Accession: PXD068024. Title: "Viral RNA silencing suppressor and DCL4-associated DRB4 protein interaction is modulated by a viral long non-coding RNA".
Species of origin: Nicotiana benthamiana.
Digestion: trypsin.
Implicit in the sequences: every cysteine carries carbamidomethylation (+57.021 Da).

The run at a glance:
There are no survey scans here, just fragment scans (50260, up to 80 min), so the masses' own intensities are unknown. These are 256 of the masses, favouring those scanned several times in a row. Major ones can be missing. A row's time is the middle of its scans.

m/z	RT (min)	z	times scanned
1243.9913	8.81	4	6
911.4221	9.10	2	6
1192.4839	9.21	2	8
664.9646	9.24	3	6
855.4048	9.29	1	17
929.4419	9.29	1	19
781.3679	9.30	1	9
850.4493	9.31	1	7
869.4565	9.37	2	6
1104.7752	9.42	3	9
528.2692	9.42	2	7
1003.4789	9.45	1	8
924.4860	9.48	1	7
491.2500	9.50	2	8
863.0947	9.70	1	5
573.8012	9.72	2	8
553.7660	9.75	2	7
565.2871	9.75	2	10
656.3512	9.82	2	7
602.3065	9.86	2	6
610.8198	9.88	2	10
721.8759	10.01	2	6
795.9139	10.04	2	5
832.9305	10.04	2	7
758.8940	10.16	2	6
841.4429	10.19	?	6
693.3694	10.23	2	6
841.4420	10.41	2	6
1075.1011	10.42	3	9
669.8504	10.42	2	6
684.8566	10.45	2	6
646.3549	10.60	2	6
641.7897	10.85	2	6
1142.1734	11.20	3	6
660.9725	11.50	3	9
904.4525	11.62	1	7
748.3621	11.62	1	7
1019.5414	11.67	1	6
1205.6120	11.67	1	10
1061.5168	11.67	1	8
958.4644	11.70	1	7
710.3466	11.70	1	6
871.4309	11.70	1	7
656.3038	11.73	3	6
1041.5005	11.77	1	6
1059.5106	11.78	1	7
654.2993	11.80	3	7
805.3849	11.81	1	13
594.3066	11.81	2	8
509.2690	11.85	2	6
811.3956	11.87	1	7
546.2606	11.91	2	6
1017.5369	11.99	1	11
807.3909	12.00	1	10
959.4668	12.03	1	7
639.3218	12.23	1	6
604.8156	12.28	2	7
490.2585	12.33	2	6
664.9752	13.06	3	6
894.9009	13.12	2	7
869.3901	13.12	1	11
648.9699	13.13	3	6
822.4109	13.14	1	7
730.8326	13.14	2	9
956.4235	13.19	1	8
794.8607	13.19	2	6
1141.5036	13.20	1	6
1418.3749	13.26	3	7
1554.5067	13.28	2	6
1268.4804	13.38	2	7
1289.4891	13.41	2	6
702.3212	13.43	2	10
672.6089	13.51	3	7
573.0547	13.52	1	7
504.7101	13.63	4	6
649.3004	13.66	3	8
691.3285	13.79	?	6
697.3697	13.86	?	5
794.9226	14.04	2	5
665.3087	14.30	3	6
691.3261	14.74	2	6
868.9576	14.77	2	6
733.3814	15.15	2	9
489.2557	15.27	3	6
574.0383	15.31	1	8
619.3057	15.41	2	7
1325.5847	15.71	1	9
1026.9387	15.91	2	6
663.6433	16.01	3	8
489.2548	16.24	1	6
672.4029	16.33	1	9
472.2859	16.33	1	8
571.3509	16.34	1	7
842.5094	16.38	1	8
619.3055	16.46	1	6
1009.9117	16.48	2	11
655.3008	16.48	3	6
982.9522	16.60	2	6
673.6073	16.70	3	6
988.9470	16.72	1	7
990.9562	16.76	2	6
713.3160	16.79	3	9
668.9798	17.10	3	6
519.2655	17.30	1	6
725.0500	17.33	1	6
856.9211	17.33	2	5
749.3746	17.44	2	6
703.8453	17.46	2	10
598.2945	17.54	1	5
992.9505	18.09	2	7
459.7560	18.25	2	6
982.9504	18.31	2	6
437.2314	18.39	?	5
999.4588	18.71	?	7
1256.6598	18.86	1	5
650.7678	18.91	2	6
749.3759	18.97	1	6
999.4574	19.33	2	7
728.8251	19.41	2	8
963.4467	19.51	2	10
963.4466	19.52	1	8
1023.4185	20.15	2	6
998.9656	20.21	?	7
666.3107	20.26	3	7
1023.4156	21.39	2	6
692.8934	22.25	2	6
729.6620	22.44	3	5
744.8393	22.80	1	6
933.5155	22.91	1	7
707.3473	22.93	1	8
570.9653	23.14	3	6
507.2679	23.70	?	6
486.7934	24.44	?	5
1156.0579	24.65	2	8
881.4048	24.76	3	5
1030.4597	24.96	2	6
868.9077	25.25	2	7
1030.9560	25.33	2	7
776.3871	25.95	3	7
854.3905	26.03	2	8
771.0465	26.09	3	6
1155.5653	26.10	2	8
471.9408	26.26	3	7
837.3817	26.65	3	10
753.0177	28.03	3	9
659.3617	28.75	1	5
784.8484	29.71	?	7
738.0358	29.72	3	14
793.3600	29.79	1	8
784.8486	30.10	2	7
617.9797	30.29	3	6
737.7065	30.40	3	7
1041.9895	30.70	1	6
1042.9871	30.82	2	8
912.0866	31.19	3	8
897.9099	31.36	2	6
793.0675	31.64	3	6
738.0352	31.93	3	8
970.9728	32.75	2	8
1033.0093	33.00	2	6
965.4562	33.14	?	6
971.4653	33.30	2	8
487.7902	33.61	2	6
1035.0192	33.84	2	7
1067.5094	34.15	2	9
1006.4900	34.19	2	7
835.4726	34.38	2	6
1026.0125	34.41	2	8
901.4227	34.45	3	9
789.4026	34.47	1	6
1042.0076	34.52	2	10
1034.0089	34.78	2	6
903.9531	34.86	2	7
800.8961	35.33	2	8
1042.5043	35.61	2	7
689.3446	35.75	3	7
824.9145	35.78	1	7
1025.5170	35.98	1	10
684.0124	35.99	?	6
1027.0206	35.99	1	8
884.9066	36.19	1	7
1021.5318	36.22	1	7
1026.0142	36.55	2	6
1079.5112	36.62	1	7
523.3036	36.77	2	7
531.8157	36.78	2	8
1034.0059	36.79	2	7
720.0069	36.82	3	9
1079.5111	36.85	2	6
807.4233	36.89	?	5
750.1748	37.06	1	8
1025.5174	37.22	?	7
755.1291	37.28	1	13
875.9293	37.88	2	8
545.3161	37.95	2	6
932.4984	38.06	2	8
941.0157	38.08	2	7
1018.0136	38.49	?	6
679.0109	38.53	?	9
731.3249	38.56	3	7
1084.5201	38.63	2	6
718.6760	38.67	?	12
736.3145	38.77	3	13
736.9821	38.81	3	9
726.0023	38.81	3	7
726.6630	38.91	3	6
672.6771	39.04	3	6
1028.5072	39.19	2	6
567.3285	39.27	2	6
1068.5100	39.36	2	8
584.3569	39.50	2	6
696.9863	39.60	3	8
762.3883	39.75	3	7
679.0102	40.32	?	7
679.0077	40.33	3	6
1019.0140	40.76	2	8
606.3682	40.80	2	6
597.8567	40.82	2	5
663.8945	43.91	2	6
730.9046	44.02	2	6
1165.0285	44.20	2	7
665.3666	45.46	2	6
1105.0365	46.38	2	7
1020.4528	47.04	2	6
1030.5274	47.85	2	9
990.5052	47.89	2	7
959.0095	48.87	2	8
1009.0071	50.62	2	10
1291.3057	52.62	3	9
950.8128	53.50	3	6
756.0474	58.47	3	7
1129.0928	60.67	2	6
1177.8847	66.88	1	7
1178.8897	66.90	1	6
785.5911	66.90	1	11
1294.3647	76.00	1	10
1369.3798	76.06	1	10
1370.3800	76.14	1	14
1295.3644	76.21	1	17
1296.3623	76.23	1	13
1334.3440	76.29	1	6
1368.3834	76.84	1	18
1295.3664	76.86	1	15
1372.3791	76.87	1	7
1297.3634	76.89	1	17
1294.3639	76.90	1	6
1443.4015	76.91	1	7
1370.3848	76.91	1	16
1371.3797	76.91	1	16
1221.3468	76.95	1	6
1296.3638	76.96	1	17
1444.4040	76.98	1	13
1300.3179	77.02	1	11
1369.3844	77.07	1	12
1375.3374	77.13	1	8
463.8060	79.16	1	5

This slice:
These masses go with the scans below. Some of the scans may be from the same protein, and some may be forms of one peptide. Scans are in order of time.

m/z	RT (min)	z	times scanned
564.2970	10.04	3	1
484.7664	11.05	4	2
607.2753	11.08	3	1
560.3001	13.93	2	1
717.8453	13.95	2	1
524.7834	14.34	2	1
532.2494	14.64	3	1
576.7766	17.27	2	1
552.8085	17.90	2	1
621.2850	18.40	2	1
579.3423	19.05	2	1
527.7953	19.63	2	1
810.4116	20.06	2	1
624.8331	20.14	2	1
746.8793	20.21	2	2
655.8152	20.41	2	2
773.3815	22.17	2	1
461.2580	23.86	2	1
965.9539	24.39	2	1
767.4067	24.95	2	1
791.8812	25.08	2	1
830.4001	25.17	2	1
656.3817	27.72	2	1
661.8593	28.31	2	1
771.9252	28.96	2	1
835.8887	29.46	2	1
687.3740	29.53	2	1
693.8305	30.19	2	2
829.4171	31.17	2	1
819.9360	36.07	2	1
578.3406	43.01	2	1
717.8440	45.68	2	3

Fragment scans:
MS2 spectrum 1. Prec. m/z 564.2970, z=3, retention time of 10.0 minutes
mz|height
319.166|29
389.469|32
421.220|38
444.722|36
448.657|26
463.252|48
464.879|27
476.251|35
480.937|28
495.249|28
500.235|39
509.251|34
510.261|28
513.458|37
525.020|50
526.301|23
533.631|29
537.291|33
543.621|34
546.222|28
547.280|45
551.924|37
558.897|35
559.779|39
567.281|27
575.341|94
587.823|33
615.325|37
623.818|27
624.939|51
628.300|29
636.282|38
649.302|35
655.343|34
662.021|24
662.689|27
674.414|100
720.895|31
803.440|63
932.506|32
Top hit: KKTDAQSEEVISVEK
Certainty: 45%
Next best: KKTDAQSEEVLSVEK (prob. 45%)
The I/L forms fit the peaks equally well.
Matched peaks for the leading candidate: b8^2 at 444.722, b9-H2O^2 at 500.235, b9^2 at 509.251, y9^2 at 510.261, b5-H2O at 526.301, y5 at 575.341, b11^2 at 615.325, b6-NH3 at 655.343, y6 at 674.414, y7 at 803.440, y8 at 932.506

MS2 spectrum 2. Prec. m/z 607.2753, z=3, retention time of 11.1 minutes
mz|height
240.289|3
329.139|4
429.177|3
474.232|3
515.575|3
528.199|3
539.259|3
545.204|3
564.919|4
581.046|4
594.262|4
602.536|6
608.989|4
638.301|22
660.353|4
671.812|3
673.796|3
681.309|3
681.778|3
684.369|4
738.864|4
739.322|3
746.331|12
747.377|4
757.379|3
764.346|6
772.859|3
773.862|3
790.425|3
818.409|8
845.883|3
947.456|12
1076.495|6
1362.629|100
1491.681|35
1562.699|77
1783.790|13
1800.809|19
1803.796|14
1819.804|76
Top hit: EQAESAQEEAEEWKR
Certainty: 99%
Matched peaks: b3 at 329.139, y7^2 at 474.232, b5-NH3 at 528.199, y9-NH3^2 at 594.262, y10^2 at 638.301, y12^2 at 746.331, y5 at 747.377, y13-H2O^2 at 772.859, y6 at 818.409, y14^2 at 845.883, y7 at 947.456, y8 at 1076.495, y11 at 1362.629, y12 at 1491.681, y13 at 1562.699, precursor at 1819.804

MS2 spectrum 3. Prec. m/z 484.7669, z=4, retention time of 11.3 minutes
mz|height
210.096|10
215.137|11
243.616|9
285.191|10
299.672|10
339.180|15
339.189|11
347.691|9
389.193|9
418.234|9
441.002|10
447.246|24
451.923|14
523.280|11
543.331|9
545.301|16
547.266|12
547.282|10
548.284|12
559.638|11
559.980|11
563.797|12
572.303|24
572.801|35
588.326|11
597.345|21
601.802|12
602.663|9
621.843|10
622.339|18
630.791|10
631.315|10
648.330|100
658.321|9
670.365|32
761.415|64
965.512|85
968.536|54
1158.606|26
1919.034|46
Top hit: NKKPEPVDGPLLTERDK
Certainty: 99%
Matched peaks: internal LT at 215.137, b6-NH3^2 at 339.180, y3 at 418.234, y12^3 at 447.246, y4 at 547.282, y10-NH3^2 at 563.797, y10^2 at 572.303, b11^2 at 588.326, b5 at 597.345, y11^2 at 621.843, y5-NH3 at 631.315, y5 at 648.330, y12^2 at 670.365, y6 at 761.415, b9 at 965.512, b11-NH3 at 1158.606

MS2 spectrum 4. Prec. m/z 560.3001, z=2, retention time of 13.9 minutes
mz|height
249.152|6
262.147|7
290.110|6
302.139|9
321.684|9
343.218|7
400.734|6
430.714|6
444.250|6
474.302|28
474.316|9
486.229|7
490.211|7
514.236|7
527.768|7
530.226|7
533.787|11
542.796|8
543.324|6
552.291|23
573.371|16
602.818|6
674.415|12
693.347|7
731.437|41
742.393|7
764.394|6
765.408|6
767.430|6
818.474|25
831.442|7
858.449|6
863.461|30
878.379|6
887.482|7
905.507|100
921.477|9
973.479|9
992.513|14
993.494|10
Top hit: DVSSGTVVISR
Certainty: 99%
Matched peaks: y2 at 262.147, b3 at 302.139, y8-H2O^2 at 400.734, y9-H2O^2 at 444.250, y4 at 474.302, y5 at 573.371, y6 at 674.415, y7 at 731.437, y8 at 818.474, b9 at 858.449, y9-H2O at 887.482, y9 at 905.507

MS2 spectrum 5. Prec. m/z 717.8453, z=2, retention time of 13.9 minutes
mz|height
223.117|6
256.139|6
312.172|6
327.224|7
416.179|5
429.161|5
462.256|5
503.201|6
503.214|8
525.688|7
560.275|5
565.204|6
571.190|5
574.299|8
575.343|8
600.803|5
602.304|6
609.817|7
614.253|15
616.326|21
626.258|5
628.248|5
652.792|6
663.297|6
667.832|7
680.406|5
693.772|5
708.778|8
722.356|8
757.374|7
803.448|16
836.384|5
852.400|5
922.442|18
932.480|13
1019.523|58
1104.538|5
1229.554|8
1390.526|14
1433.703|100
Top hit: TDAQSEEVISVEK
Certainty: 50%
Next best: TDAQSEEVLSVEK (prob. 50%)
The I/L forms fit the peaks equally well.
Matched peaks for the leading candidate: b4 at 416.179, y4 at 462.256, b5 at 503.214, y10^2 at 574.299, y5 at 575.343, y11-H2O^2 at 600.803, y11^2 at 609.817, b6-H2O at 614.253, y7 at 803.448, y8 at 932.480, y9 at 1019.523

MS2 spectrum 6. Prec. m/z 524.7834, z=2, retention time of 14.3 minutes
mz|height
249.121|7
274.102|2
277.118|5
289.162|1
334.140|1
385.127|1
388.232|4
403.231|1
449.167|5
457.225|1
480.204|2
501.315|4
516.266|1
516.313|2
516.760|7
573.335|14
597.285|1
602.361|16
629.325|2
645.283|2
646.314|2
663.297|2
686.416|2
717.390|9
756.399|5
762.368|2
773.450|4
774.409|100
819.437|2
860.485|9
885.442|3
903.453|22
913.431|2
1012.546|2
Top hit: STSSIGIVER
Certainty: 90%
Matched peaks: y3 at 403.231, precursor-NH3^2 at 516.266, y4 at 516.313, y5 at 573.335, y6 at 686.416, y7 at 773.450, y8 at 860.485
Probable co-eluting peptide: FEGDTLVNR [z=2] - b2 at 277.118, y2 at 289.162, b3 at 334.140, y3 at 388.232, b4 at 449.167, y4 at 501.315, y5 at 602.361, b6 at 663.297, y6 at 717.390, b7 at 762.368, y7 at 774.409, y8 at 903.453

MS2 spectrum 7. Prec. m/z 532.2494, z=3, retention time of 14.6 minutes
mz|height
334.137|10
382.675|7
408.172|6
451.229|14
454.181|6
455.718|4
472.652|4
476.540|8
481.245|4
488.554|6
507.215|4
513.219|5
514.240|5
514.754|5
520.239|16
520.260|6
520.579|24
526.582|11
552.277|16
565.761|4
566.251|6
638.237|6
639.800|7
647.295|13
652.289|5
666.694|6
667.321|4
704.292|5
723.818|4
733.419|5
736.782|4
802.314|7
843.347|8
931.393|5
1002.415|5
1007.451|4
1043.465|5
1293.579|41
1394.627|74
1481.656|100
Top hit: LSTYKGDYDTFER
Certainty: 99%
Matched peaks: y3 at 451.229, b8-H2O^2 at 455.718, precursor-NH3^3 at 526.582, y4 at 552.277, y9^2 at 565.761, y10^2 at 647.295, y8 at 1002.415, b9 at 1043.465, y10 at 1293.579, y11 at 1394.627, y12 at 1481.656

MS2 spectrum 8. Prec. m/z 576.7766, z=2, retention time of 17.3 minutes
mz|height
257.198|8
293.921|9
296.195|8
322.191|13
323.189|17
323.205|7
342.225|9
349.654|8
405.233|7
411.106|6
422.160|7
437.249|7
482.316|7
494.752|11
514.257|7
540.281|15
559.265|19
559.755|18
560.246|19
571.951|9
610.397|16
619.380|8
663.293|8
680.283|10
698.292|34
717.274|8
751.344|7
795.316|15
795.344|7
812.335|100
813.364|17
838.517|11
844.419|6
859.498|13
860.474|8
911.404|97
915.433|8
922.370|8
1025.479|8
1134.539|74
Top hit: QLVNTCDFR
Certainty: 99%
Matched peaks: y2 at 322.191, b3-H2O at 323.205, y5^2 at 349.654, b4-H2O at 437.249, y5-H2O at 680.283, y5 at 698.292, y6-NH3 at 795.316, y6 at 812.335, y7 at 911.404

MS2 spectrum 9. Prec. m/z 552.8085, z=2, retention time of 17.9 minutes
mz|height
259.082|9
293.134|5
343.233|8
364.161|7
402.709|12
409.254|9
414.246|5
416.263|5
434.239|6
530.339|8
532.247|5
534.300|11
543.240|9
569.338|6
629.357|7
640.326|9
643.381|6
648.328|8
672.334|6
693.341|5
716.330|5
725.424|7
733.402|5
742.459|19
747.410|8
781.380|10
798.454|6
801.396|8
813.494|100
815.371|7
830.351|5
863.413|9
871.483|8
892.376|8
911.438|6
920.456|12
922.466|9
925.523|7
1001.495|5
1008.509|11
Top hit: YQAVNIVAAR
Certainty: 90%
Matched peaks: y4 at 416.263, y6 at 643.381, b6-NH3 at 672.334, y7-NH3 at 725.424, y7 at 742.459, y8 at 813.494

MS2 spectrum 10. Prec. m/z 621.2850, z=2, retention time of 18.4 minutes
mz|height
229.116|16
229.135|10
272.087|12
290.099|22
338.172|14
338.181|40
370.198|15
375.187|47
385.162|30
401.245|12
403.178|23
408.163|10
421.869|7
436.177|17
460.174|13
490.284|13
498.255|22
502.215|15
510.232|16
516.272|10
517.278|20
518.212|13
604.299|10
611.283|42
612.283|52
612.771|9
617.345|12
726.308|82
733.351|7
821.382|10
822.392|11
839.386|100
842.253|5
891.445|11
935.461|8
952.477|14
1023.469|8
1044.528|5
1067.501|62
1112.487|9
Top hit: SSDLLDTGDYR
Certainty: 99%
Matched peaks: b3-H2O at 272.087, b3 at 290.099, y2 at 338.181, a4 at 375.187, b4 at 403.178, y3-NH3 at 436.177, b5-H2O at 498.255, y4 at 510.232, b5 at 516.272, y5 at 611.283, precursor-H2O^2 at 612.283, precursor-NH3^2 at 612.771, y6 at 726.308, y7-H2O at 821.382, y7 at 839.386, y8-NH3 at 935.461, y8 at 952.477, y9 at 1067.501

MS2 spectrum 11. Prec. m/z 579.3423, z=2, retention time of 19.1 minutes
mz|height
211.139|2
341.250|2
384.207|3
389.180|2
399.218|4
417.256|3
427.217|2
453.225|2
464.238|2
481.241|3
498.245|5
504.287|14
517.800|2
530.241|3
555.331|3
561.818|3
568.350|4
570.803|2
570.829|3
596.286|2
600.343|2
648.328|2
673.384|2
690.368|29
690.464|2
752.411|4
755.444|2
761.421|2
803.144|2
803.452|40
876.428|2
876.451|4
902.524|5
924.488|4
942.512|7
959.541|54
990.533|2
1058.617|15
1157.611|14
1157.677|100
Top hit: VVGVLWSNKR
Certainty: 99%
Matched peaks: y3 at 417.256, y4 at 504.287, precursor-NH3^2 at 570.829, y5 at 690.368, y6 at 803.452, y7 at 902.524, y8-NH3 at 942.512, y8 at 959.541, y9 at 1058.617, precursor at 1157.677

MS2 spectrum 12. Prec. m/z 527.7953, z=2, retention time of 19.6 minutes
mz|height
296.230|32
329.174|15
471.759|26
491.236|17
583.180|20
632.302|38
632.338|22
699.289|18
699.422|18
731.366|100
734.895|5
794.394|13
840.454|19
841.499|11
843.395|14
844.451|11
Top hit: LPIVAEAADR
Certainty: 90%
Matched peaks: a3 at 296.230, y6 at 632.302, y7 at 731.366, y8 at 844.451

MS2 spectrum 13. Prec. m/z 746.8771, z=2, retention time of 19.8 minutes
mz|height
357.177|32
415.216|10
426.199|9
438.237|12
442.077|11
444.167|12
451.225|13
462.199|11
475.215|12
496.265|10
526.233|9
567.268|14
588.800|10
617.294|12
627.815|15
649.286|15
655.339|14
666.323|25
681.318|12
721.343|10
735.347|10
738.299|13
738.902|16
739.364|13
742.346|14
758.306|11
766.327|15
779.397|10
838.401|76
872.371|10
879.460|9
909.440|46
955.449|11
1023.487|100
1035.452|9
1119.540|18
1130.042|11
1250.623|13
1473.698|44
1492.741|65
Top hit: LENINATAQSFER
Certainty: 99%
Matched peaks: b3 at 357.177, y3 at 451.225, b5-NH3 at 567.268, y11-NH3^2 at 617.294, y5-NH3 at 649.286, b6 at 655.339, y5 at 666.323, y12-H2O^2 at 681.318, b7-NH3 at 739.364, y7 at 838.401, y8 at 909.440, y9 at 1023.487, y10-NH3 at 1119.540, y11 at 1250.623, precursor at 1492.741

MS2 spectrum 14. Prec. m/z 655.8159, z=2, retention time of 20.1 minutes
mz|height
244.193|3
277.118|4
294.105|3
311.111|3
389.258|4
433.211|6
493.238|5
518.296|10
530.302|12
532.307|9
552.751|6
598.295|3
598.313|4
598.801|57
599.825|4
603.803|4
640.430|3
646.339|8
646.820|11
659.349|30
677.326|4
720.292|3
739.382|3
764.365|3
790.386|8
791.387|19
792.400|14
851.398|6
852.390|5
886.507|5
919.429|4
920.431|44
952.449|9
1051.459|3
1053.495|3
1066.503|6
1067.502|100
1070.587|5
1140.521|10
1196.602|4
Top hit: GISTTSSYFYGK
Certainty: 90%
Matched peaks: precursor-H2O^2 at 646.820, y5 at 677.326, y6 at 764.365, y7 at 851.398, y8 at 952.449, y9 at 1053.495, y10 at 1140.521
Probable co-eluting peptide: IKFEMEQNLR [z=2] - b3 at 389.258, b4 at 518.296, y5 at 659.349, y6 at 790.386, y7 at 919.429, y8 at 1066.503

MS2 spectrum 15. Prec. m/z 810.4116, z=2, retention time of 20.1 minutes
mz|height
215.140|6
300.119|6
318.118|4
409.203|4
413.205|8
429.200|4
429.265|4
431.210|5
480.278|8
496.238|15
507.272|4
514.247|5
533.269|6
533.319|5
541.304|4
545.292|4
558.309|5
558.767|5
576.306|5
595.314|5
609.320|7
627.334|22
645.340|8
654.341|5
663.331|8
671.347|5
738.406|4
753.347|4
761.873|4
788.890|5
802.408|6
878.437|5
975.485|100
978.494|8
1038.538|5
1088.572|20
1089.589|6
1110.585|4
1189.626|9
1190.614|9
Top hit: SETITLPSQSSSNLR
Certainty: 90%
Matched peaks: internal TI at 215.140, b3-H2O at 300.119, b4-H2O at 413.205, b4 at 431.210, b5-H2O at 514.247, y5-H2O at 558.309, y5 at 576.306, y11^2 at 595.314, b6-H2O at 627.334, b6 at 645.340, y6 at 663.331, y8 at 878.437, y9 at 975.485, y10 at 1088.572, y11 at 1189.626

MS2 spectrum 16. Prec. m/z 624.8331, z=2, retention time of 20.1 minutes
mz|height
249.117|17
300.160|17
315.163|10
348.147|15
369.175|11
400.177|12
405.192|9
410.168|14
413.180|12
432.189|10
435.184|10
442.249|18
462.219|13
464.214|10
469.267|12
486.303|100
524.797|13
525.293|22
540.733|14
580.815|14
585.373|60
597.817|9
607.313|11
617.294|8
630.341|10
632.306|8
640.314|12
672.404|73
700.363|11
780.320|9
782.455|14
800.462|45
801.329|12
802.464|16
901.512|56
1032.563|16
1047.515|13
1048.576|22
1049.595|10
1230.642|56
Top hit: AEFTQSVPLTR
Certainty: 99%
Matched peaks: y8-H2O^2 at 442.249, internal FTQS at 464.214, y4 at 486.303, y9^2 at 524.797, y5 at 585.373, y6 at 672.404, y7-H2O at 782.455, y7 at 800.462, y8 at 901.512, y9 at 1048.576

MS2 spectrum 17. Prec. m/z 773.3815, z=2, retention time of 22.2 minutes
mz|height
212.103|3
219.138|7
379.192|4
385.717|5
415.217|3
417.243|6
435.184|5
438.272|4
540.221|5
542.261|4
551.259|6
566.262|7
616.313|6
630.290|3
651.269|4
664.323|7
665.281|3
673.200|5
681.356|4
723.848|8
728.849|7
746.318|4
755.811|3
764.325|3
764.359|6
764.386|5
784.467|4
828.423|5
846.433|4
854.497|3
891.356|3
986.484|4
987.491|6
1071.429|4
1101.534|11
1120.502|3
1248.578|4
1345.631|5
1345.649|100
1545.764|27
Top hit: VTPFDGTFQDYKK
Certainty: 99%
Matched peaks: y3 at 438.272, b5-H2O at 542.261, y9^2 at 551.259, y5-NH3 at 664.323, y5 at 681.356, y12^2 at 723.848, precursor-H2O^2 at 764.386, y6 at 828.423, y8 at 986.484, y9 at 1101.534, y10 at 1248.578, y11 at 1345.649, precursor at 1545.764

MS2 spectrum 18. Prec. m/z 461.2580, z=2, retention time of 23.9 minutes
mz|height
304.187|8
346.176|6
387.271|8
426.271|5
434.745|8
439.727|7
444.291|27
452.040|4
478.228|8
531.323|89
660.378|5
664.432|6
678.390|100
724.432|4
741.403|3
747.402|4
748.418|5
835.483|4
Top hit: SGVFSGVIR
Certainty: 99%
Matched peaks: y3 at 387.271, y4 at 444.291, b5 at 478.228, y5 at 531.323, y6-H2O at 660.378, y6 at 678.390, b8 at 747.402

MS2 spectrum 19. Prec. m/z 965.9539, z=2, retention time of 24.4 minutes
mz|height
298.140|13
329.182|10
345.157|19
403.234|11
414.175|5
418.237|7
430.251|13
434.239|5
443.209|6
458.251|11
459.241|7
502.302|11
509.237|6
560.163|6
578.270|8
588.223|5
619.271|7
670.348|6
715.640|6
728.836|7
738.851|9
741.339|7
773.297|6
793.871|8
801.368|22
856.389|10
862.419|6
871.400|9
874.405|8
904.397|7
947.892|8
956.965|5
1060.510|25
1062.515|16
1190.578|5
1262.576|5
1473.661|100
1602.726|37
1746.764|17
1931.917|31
Top hit: IACLPNSDPTCEAVLDR
Certainty: 99%
Matched peaks: b3 at 345.157, y3 at 403.234, a4 at 430.251, b4 at 458.251, y4 at 502.302, y13-NH3^2 at 728.836, y14^2 at 793.871, y7 at 862.419, b8 at 871.400, precursor-H2O^2 at 956.965, y9 at 1060.510, y11 at 1262.576, y13 at 1473.661, y15 at 1746.764

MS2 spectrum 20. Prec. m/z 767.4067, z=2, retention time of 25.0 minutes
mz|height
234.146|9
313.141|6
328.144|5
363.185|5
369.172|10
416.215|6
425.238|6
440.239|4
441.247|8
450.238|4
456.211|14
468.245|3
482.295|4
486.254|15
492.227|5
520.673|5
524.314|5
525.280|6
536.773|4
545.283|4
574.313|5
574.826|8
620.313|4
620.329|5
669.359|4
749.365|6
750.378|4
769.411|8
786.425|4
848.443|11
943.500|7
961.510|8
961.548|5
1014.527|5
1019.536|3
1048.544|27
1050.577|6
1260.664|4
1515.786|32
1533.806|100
Top hit: EGSIVSLVEKEESK
Certainty: 99%
Matched peaks: y2 at 234.146, y3 at 363.185, b4-H2O at 369.172, y7-NH3^2 at 416.215, b5-H2O at 468.245, b5 at 486.254, y4 at 492.227, y10^2 at 574.313, y5 at 620.329, y6 at 749.365, y7 at 848.443, y8-H2O at 943.500, y8 at 961.510, y9 at 1048.544

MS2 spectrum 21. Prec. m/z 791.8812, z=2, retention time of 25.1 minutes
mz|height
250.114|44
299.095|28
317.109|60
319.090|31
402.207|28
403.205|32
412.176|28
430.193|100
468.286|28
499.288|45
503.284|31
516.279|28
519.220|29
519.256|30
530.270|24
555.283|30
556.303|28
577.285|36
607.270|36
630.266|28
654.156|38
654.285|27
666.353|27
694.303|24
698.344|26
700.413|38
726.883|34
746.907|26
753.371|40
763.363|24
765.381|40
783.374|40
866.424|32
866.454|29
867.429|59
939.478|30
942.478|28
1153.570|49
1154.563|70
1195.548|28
Top hit: DSNIVDVSSYNELK
Certainty: 90%
Matched peaks: b3-H2O at 299.095, b3 at 317.109, b4-H2O at 412.176, b4 at 430.193, y4 at 503.284, y10^2 at 577.285, y5 at 666.353, y6 at 753.371, precursor-NH3^2 at 783.374, y8 at 939.478, y10 at 1153.570

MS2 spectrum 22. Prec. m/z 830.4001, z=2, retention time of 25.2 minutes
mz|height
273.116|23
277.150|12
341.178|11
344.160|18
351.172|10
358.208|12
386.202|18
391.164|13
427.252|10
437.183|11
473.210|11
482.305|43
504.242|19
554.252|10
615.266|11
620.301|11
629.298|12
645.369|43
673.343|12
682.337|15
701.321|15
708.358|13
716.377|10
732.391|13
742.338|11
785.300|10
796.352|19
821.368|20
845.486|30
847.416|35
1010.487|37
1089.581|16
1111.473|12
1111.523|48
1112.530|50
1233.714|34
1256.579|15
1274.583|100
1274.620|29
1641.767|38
Top hit: SGQIYTYDDSLIER
Certainty: 90%
Matched peaks: b3 at 273.116, a4 at 358.208, b4 at 386.202, y6 at 732.391, b7-NH3 at 796.352, y7 at 847.416, y8 at 1010.487, y9 at 1111.523, y9 isotope at 1112.530, y10-H2O at 1256.579, y10 at 1274.583

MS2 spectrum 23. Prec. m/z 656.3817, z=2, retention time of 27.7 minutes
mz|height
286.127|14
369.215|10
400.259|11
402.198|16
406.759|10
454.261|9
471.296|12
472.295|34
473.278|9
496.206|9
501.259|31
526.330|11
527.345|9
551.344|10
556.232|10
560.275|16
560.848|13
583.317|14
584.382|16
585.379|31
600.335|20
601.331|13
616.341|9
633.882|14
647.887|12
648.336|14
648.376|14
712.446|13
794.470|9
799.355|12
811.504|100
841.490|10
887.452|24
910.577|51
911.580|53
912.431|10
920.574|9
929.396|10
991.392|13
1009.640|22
Top hit: SSQVVVQLPLNK
Certainty: 99%
Matched peaks: b4 at 402.198, y4-NH3 at 454.261, y4 at 471.296, b5 at 501.259, y10-NH3^2 at 560.848, b6-NH3 at 583.317, y5 at 584.382, b6 at 600.335, y6 at 712.446, y7-NH3 at 794.470, y7 at 811.504, b8 at 841.490, y8 at 910.577, y8 isotope at 911.580, y9 at 1009.640

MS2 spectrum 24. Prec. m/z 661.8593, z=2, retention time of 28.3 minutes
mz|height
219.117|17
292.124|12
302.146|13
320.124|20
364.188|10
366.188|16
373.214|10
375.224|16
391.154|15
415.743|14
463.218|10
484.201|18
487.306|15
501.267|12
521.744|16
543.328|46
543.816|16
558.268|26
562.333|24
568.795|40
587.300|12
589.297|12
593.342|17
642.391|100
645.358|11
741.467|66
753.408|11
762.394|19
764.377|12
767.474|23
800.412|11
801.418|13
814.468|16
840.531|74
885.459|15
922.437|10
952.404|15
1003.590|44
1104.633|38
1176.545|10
Top hit: M(ox)ATYVVVGLPTR
Certainty: 99%
Matched peaks: b3 at 320.124, internal TYV at 364.188, y3 at 373.214, y5 at 543.328, y10-H2O^2 at 543.816, y6 at 642.391, y7 at 741.467, b7-H2O at 762.394, y8 at 840.531, y9 at 1003.590, y10 at 1104.633

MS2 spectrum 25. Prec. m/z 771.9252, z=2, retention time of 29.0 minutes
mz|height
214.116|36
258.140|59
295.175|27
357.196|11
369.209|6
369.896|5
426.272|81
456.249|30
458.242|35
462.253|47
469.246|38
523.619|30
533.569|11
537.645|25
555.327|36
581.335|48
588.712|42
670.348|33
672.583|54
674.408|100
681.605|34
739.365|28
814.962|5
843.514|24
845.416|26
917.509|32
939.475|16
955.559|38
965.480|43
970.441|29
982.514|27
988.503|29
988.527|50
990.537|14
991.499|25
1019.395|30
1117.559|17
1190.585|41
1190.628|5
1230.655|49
Top hit: VNVIEAQDLVVSEK
Certainty: 99%
Matched peaks: b2 at 214.116, y2-H2O at 258.140, b3-H2O at 295.175, b4 at 426.272, y4 at 462.253, y6 at 674.408, y8 at 917.509, b9-NH3 at 965.480, b9 at 982.514, y9 at 988.527, y10 at 1117.559, y11 at 1230.655

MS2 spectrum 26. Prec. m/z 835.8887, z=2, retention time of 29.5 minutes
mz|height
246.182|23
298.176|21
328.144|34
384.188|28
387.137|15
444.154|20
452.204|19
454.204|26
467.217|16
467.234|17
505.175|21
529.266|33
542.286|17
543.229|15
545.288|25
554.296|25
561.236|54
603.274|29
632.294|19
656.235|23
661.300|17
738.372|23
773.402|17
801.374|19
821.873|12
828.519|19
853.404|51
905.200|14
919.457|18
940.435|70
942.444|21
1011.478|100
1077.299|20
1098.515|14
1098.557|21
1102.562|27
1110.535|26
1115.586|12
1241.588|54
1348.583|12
Top hit: DGVGTMVASDLYEGTR
Certainty: 90%
Matched peaks: b6-H2O at 543.229, b6 at 561.236, y6 at 738.372, y7 at 853.404, y8 at 940.435, y9 at 1011.478, y10 at 1110.535, y11 at 1241.588

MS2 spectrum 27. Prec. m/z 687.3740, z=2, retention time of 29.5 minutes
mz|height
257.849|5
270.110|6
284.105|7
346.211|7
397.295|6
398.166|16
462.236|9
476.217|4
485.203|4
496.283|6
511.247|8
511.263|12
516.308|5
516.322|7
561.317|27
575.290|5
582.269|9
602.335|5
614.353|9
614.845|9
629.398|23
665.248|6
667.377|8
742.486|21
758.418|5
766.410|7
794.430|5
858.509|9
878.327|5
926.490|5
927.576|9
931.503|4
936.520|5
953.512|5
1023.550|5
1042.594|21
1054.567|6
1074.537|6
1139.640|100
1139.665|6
Top hit: FSPDGQLIAVAAGK
Certainty: 99%
Matched peaks: internal PDG at 270.110, y4 at 346.211, internal PDGQ at 398.166, y6 at 516.308, y12-H2O^2 at 561.317, y7 at 629.398, y8 at 742.486, y10 at 927.576, y11 at 1042.594, y12 at 1139.640

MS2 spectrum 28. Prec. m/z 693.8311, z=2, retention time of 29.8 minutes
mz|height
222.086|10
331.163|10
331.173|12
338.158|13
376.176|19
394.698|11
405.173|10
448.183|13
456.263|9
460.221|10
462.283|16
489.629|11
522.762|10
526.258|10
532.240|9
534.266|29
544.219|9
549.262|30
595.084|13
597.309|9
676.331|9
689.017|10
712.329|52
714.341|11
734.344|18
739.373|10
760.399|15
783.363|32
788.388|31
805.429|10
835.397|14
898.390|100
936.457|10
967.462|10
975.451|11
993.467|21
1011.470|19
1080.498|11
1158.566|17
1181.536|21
Top hit: LDFIDAYSAESR
Certainty: 90%
Matched peaks: y5-NH3 at 532.240, y5 at 549.262, y6 at 712.329, y7 at 783.363, y8 at 898.390, y9-H2O at 993.467, y9 at 1011.470

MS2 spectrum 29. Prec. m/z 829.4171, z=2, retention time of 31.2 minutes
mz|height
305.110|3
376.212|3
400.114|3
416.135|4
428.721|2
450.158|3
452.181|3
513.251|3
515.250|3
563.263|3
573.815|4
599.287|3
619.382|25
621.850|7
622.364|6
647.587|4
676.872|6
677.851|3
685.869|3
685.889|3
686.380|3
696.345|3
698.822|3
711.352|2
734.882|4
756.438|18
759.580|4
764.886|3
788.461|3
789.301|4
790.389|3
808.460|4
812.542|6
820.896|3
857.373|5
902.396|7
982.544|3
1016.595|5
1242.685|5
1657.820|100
Top hit: N(deam)GDQPEFIHPYIVK
Certainty: 40%
Next best: N(deam)GDQPEFIHPYLVK (prob. 40%); none of these (prob. 20%)
The I/L forms fit the peaks equally well.
Matched peaks for the leading candidate: b4 at 416.135, y5 at 619.382, y10^2 at 621.850, y11-H2O^2 at 676.872, y11^2 at 685.869, y12-NH3^2 at 734.882, y6 at 756.438, b7 at 789.301, precursor-NH3^2 at 820.896, b8 at 902.396, y8 at 1016.595, y10 at 1242.685, precursor at 1657.820

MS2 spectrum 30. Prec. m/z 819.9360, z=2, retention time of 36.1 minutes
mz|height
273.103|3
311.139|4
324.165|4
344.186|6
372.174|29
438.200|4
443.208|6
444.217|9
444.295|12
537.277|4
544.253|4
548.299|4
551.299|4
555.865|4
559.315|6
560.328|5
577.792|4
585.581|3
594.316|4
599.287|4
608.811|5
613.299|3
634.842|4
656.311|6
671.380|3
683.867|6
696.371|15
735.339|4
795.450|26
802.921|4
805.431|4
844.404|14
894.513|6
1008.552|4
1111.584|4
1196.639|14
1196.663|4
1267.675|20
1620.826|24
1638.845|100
Top hit: (ac)-TEVATSNVVHDVLGR
Certainty: 90%
Matched peaks: b2 at 273.103, a3 at 344.186, b3 at 372.174, b4 at 443.208, y4 at 444.295, b5 at 544.253, y10^2 at 548.299, y5 at 559.315, y13^2 at 683.867, y6 at 696.371, y7 at 795.450, b8 at 844.404, y8 at 894.513, y9 at 1008.552, y11 at 1196.639, y12 at 1267.675

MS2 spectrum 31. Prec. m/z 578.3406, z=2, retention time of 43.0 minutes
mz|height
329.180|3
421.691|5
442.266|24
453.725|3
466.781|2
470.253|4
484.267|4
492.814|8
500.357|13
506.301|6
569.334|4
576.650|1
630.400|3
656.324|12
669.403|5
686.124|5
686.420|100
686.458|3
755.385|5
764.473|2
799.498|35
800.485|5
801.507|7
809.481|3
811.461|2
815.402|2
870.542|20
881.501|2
Top hit: no confident match

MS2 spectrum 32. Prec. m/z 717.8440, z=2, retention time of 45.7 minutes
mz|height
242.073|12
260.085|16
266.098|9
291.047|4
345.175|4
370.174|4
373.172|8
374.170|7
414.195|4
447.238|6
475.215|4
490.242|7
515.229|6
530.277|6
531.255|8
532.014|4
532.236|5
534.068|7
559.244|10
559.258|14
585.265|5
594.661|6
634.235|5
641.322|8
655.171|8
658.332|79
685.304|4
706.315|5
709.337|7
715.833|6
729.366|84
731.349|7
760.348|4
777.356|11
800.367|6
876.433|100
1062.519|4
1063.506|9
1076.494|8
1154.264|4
Top hit: DSGLWFAPAEWR
Certainty: 99%
Matched peaks: b3-H2O at 242.073, b3 at 260.085, a4 at 345.175, b4 at 373.172, internal LWF at 447.238, y3 at 490.242, a5 at 531.255, b5 at 559.258, y5 at 658.332, b6 at 706.315, precursor-NH3^2 at 709.337, y6 at 729.366, b7 at 777.356, y7 at 876.433, y8 at 1062.519

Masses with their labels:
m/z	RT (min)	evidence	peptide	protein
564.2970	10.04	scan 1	KKTDAQSEEVISVEK (I or L uncertain)	Small ribosomal subunit protein bS20c (A0A1U7XHW8)
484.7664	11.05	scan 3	NKKPEPVDGPLLTERDK	ABC transporter F family member 3 (A0A1U7V8Z0)
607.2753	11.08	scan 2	EQAESAQEEAEEWKR	Interferon-induced guanylate-binding protein 1-like (A0A1U7VGX1)
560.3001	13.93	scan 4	DVSSGTVVISR	proline--tRNA ligase (A0A1U7XF00)
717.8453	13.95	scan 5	TDAQSEEVISVEK (I or L uncertain)	Small ribosomal subunit protein bS20c (A0A1U7XHW8)
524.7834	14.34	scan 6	STSSIGIVER	rpl2
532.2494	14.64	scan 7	LSTYKGDYDTFER	ABC transporter F family member 3 (A0A1U7V8Z0)
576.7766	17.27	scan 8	QLVNTCDFR	Carboxypeptidase (A0A1U7W8U1)
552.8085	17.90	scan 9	YQAVNIVAAR	Multiple C2 and transmembrane domain-containing protein 1-like (A0A1U7Y905)
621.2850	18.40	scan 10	SSDLLDTGDYR	Carboxypeptidase (A0A1U7W8U1)
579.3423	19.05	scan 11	VVGVLWSNKR	glucan endo-1,3-beta-D-glucosidase (A0A1U7VY96)
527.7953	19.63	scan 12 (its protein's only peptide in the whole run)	LPIVAEAADR	Protein TIC 20 (A0A1U7VT18) (rests on one peptide)
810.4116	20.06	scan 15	SETITLPSQSSSNLR	Periodic tryptophan protein 2 (A0A1S3XXH7)
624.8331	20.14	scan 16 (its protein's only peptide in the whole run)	AEFTQSVPLTR	Phosphoglucan, water dikinase, chloroplastic (A0A1U7WGS7) (rests on one peptide)
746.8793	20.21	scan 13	LENINATAQSFER	Interferon-induced guanylate-binding protein 1-like (A0A1U7VGX1)
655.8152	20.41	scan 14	GISTTSSYFYGK	glucan endo-1,3-beta-D-glucosidase (A0A1U7VY96)
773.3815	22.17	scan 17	VTPFDGTFQDYKK	ABC transporter F family member 3 (A0A1U7V8Z0)
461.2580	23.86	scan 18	SGVFSGVIR	glucan endo-1,3-beta-D-glucosidase (A0A1U7VY96)
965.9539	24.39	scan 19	IACLPNSDPTCEAVLDR	glucan endo-1,3-beta-D-glucosidase (A0A1U7VY96)
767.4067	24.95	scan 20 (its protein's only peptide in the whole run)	EGSIVSLVEKEESK	Zinc finger CCCH domain-containing protein 13-like isoform X1 (A0A1S4BTH2) (rests on one peptide)
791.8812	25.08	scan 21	DSNIVDVSSYNELK	proline--tRNA ligase (A0A1U7XF00)
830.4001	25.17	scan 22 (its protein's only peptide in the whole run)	SGQIYTYDDSLIER	Uncharacterized protein LOC104248871 isoform X1 (A0A1U7YNG4) (rests on one peptide)
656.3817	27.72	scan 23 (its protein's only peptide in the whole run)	SSQVVVQLPLNK	protein-serine/threonine phosphatase (A0A1U7YK60) (rests on one peptide)
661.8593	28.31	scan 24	M(ox)ATYVVVGLPTR	rpl2
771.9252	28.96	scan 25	VNVIEAQDLVVSEK	Multiple C2 and transmembrane domain-containing protein 1-like (A0A1U7Y905)
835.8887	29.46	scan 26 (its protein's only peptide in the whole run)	DGVGTMVASDLYEGTR	amino-acid N-acetyltransferase (A0A1U7YGP8) (rests on one peptide)
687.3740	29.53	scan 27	FSPDGQLIAVAAGK	Periodic tryptophan protein 2 (A0A1S3XXH7)
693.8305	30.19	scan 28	LDFIDAYSAESR	ABC transporter F family member 3 (A0A1U7V8Z0)
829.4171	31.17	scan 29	N(deam)GDQPEFIHPYIVK (only a guess)	glucan endo-1,3-beta-D-glucosidase (A0A1U7VY96), if the peptide is right
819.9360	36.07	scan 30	(ac)-TEVATSNVVHDVLGR	a variant or close relative of ABC transporter F family member 3 (A0A1U7V8Z0)
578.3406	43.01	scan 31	unlabelled	-
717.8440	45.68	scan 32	DSGLWFAPAEWR	glucan endo-1,3-beta-D-glucosidase (A0A1U7VY96)

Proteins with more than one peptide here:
- Scans 1 and 5: 2 peptides of Small ribosomal subunit protein bS20c (LOC104236907, A0A1U7XHW8, Nicotiana sylvestris). These scans cover residues 176-190 of its 248 residues.
- Scans 2 and 13: 2 peptides of Interferon-induced guanylate-binding protein 1-like (LOC104213313, A0A1U7VGX1, Nicotiana sylvestris). These scans cover residues 642-656 and 754-766 of its 1074 residues.
- Scans 3, 7, 17, 28 and 30: 5 peptides of ABC transporter F family member 3 (LOC104211385, A0A1U7V8Z0, Nicotiana sylvestris) or of its close relatives.
- Scans 4 and 21: 2 peptides of proline--tRNA ligase (LOC104236076, A0A1U7XF00, Nicotiana sylvestris). These scans cover residues 415-425 and 469-482 of its 544 residues.
- Scans 6 and 24: 2 peptides of 60S ribosomal protein L2, mitochondrial (rpl2, A0A142I0Z9, Nicotiana sylvestris). These scans cover residues 47-56 and 128-139 of its 331 residues.
- Scans 8 and 10: 2 peptides of Carboxypeptidase (LOC104221665, A0A1U7W8U1, Nicotiana sylvestris). These scans cover residues 141-151 and 243-251 of its 463 residues.
- Scans 9 and 25: 2 peptides of Multiple C2 and transmembrane domain-containing protein 1-like (LOC104244648, A0A1U7Y905, Nicotiana sylvestris). These scans cover residues 440-453 and 765-774 of its 1009 residues.
- Scans 11, 14, 18, 19 and 32: 5 peptides of glucan endo-1,3-beta-D-glucosidase (LOC104218537, A0A1U7VY96, Nicotiana sylvestris). These scans cover residues 190-215, 328-339 and 551-572 of its 681 residues. Scan 29 may belong here too.
- Scans 15 and 27: 2 peptides of Periodic tryptophan protein 2 (LOC107769830, A0A1S3XXH7, Nicotiana tabacum). These scans cover residues 42-56 and 101-114 of its 896 residues.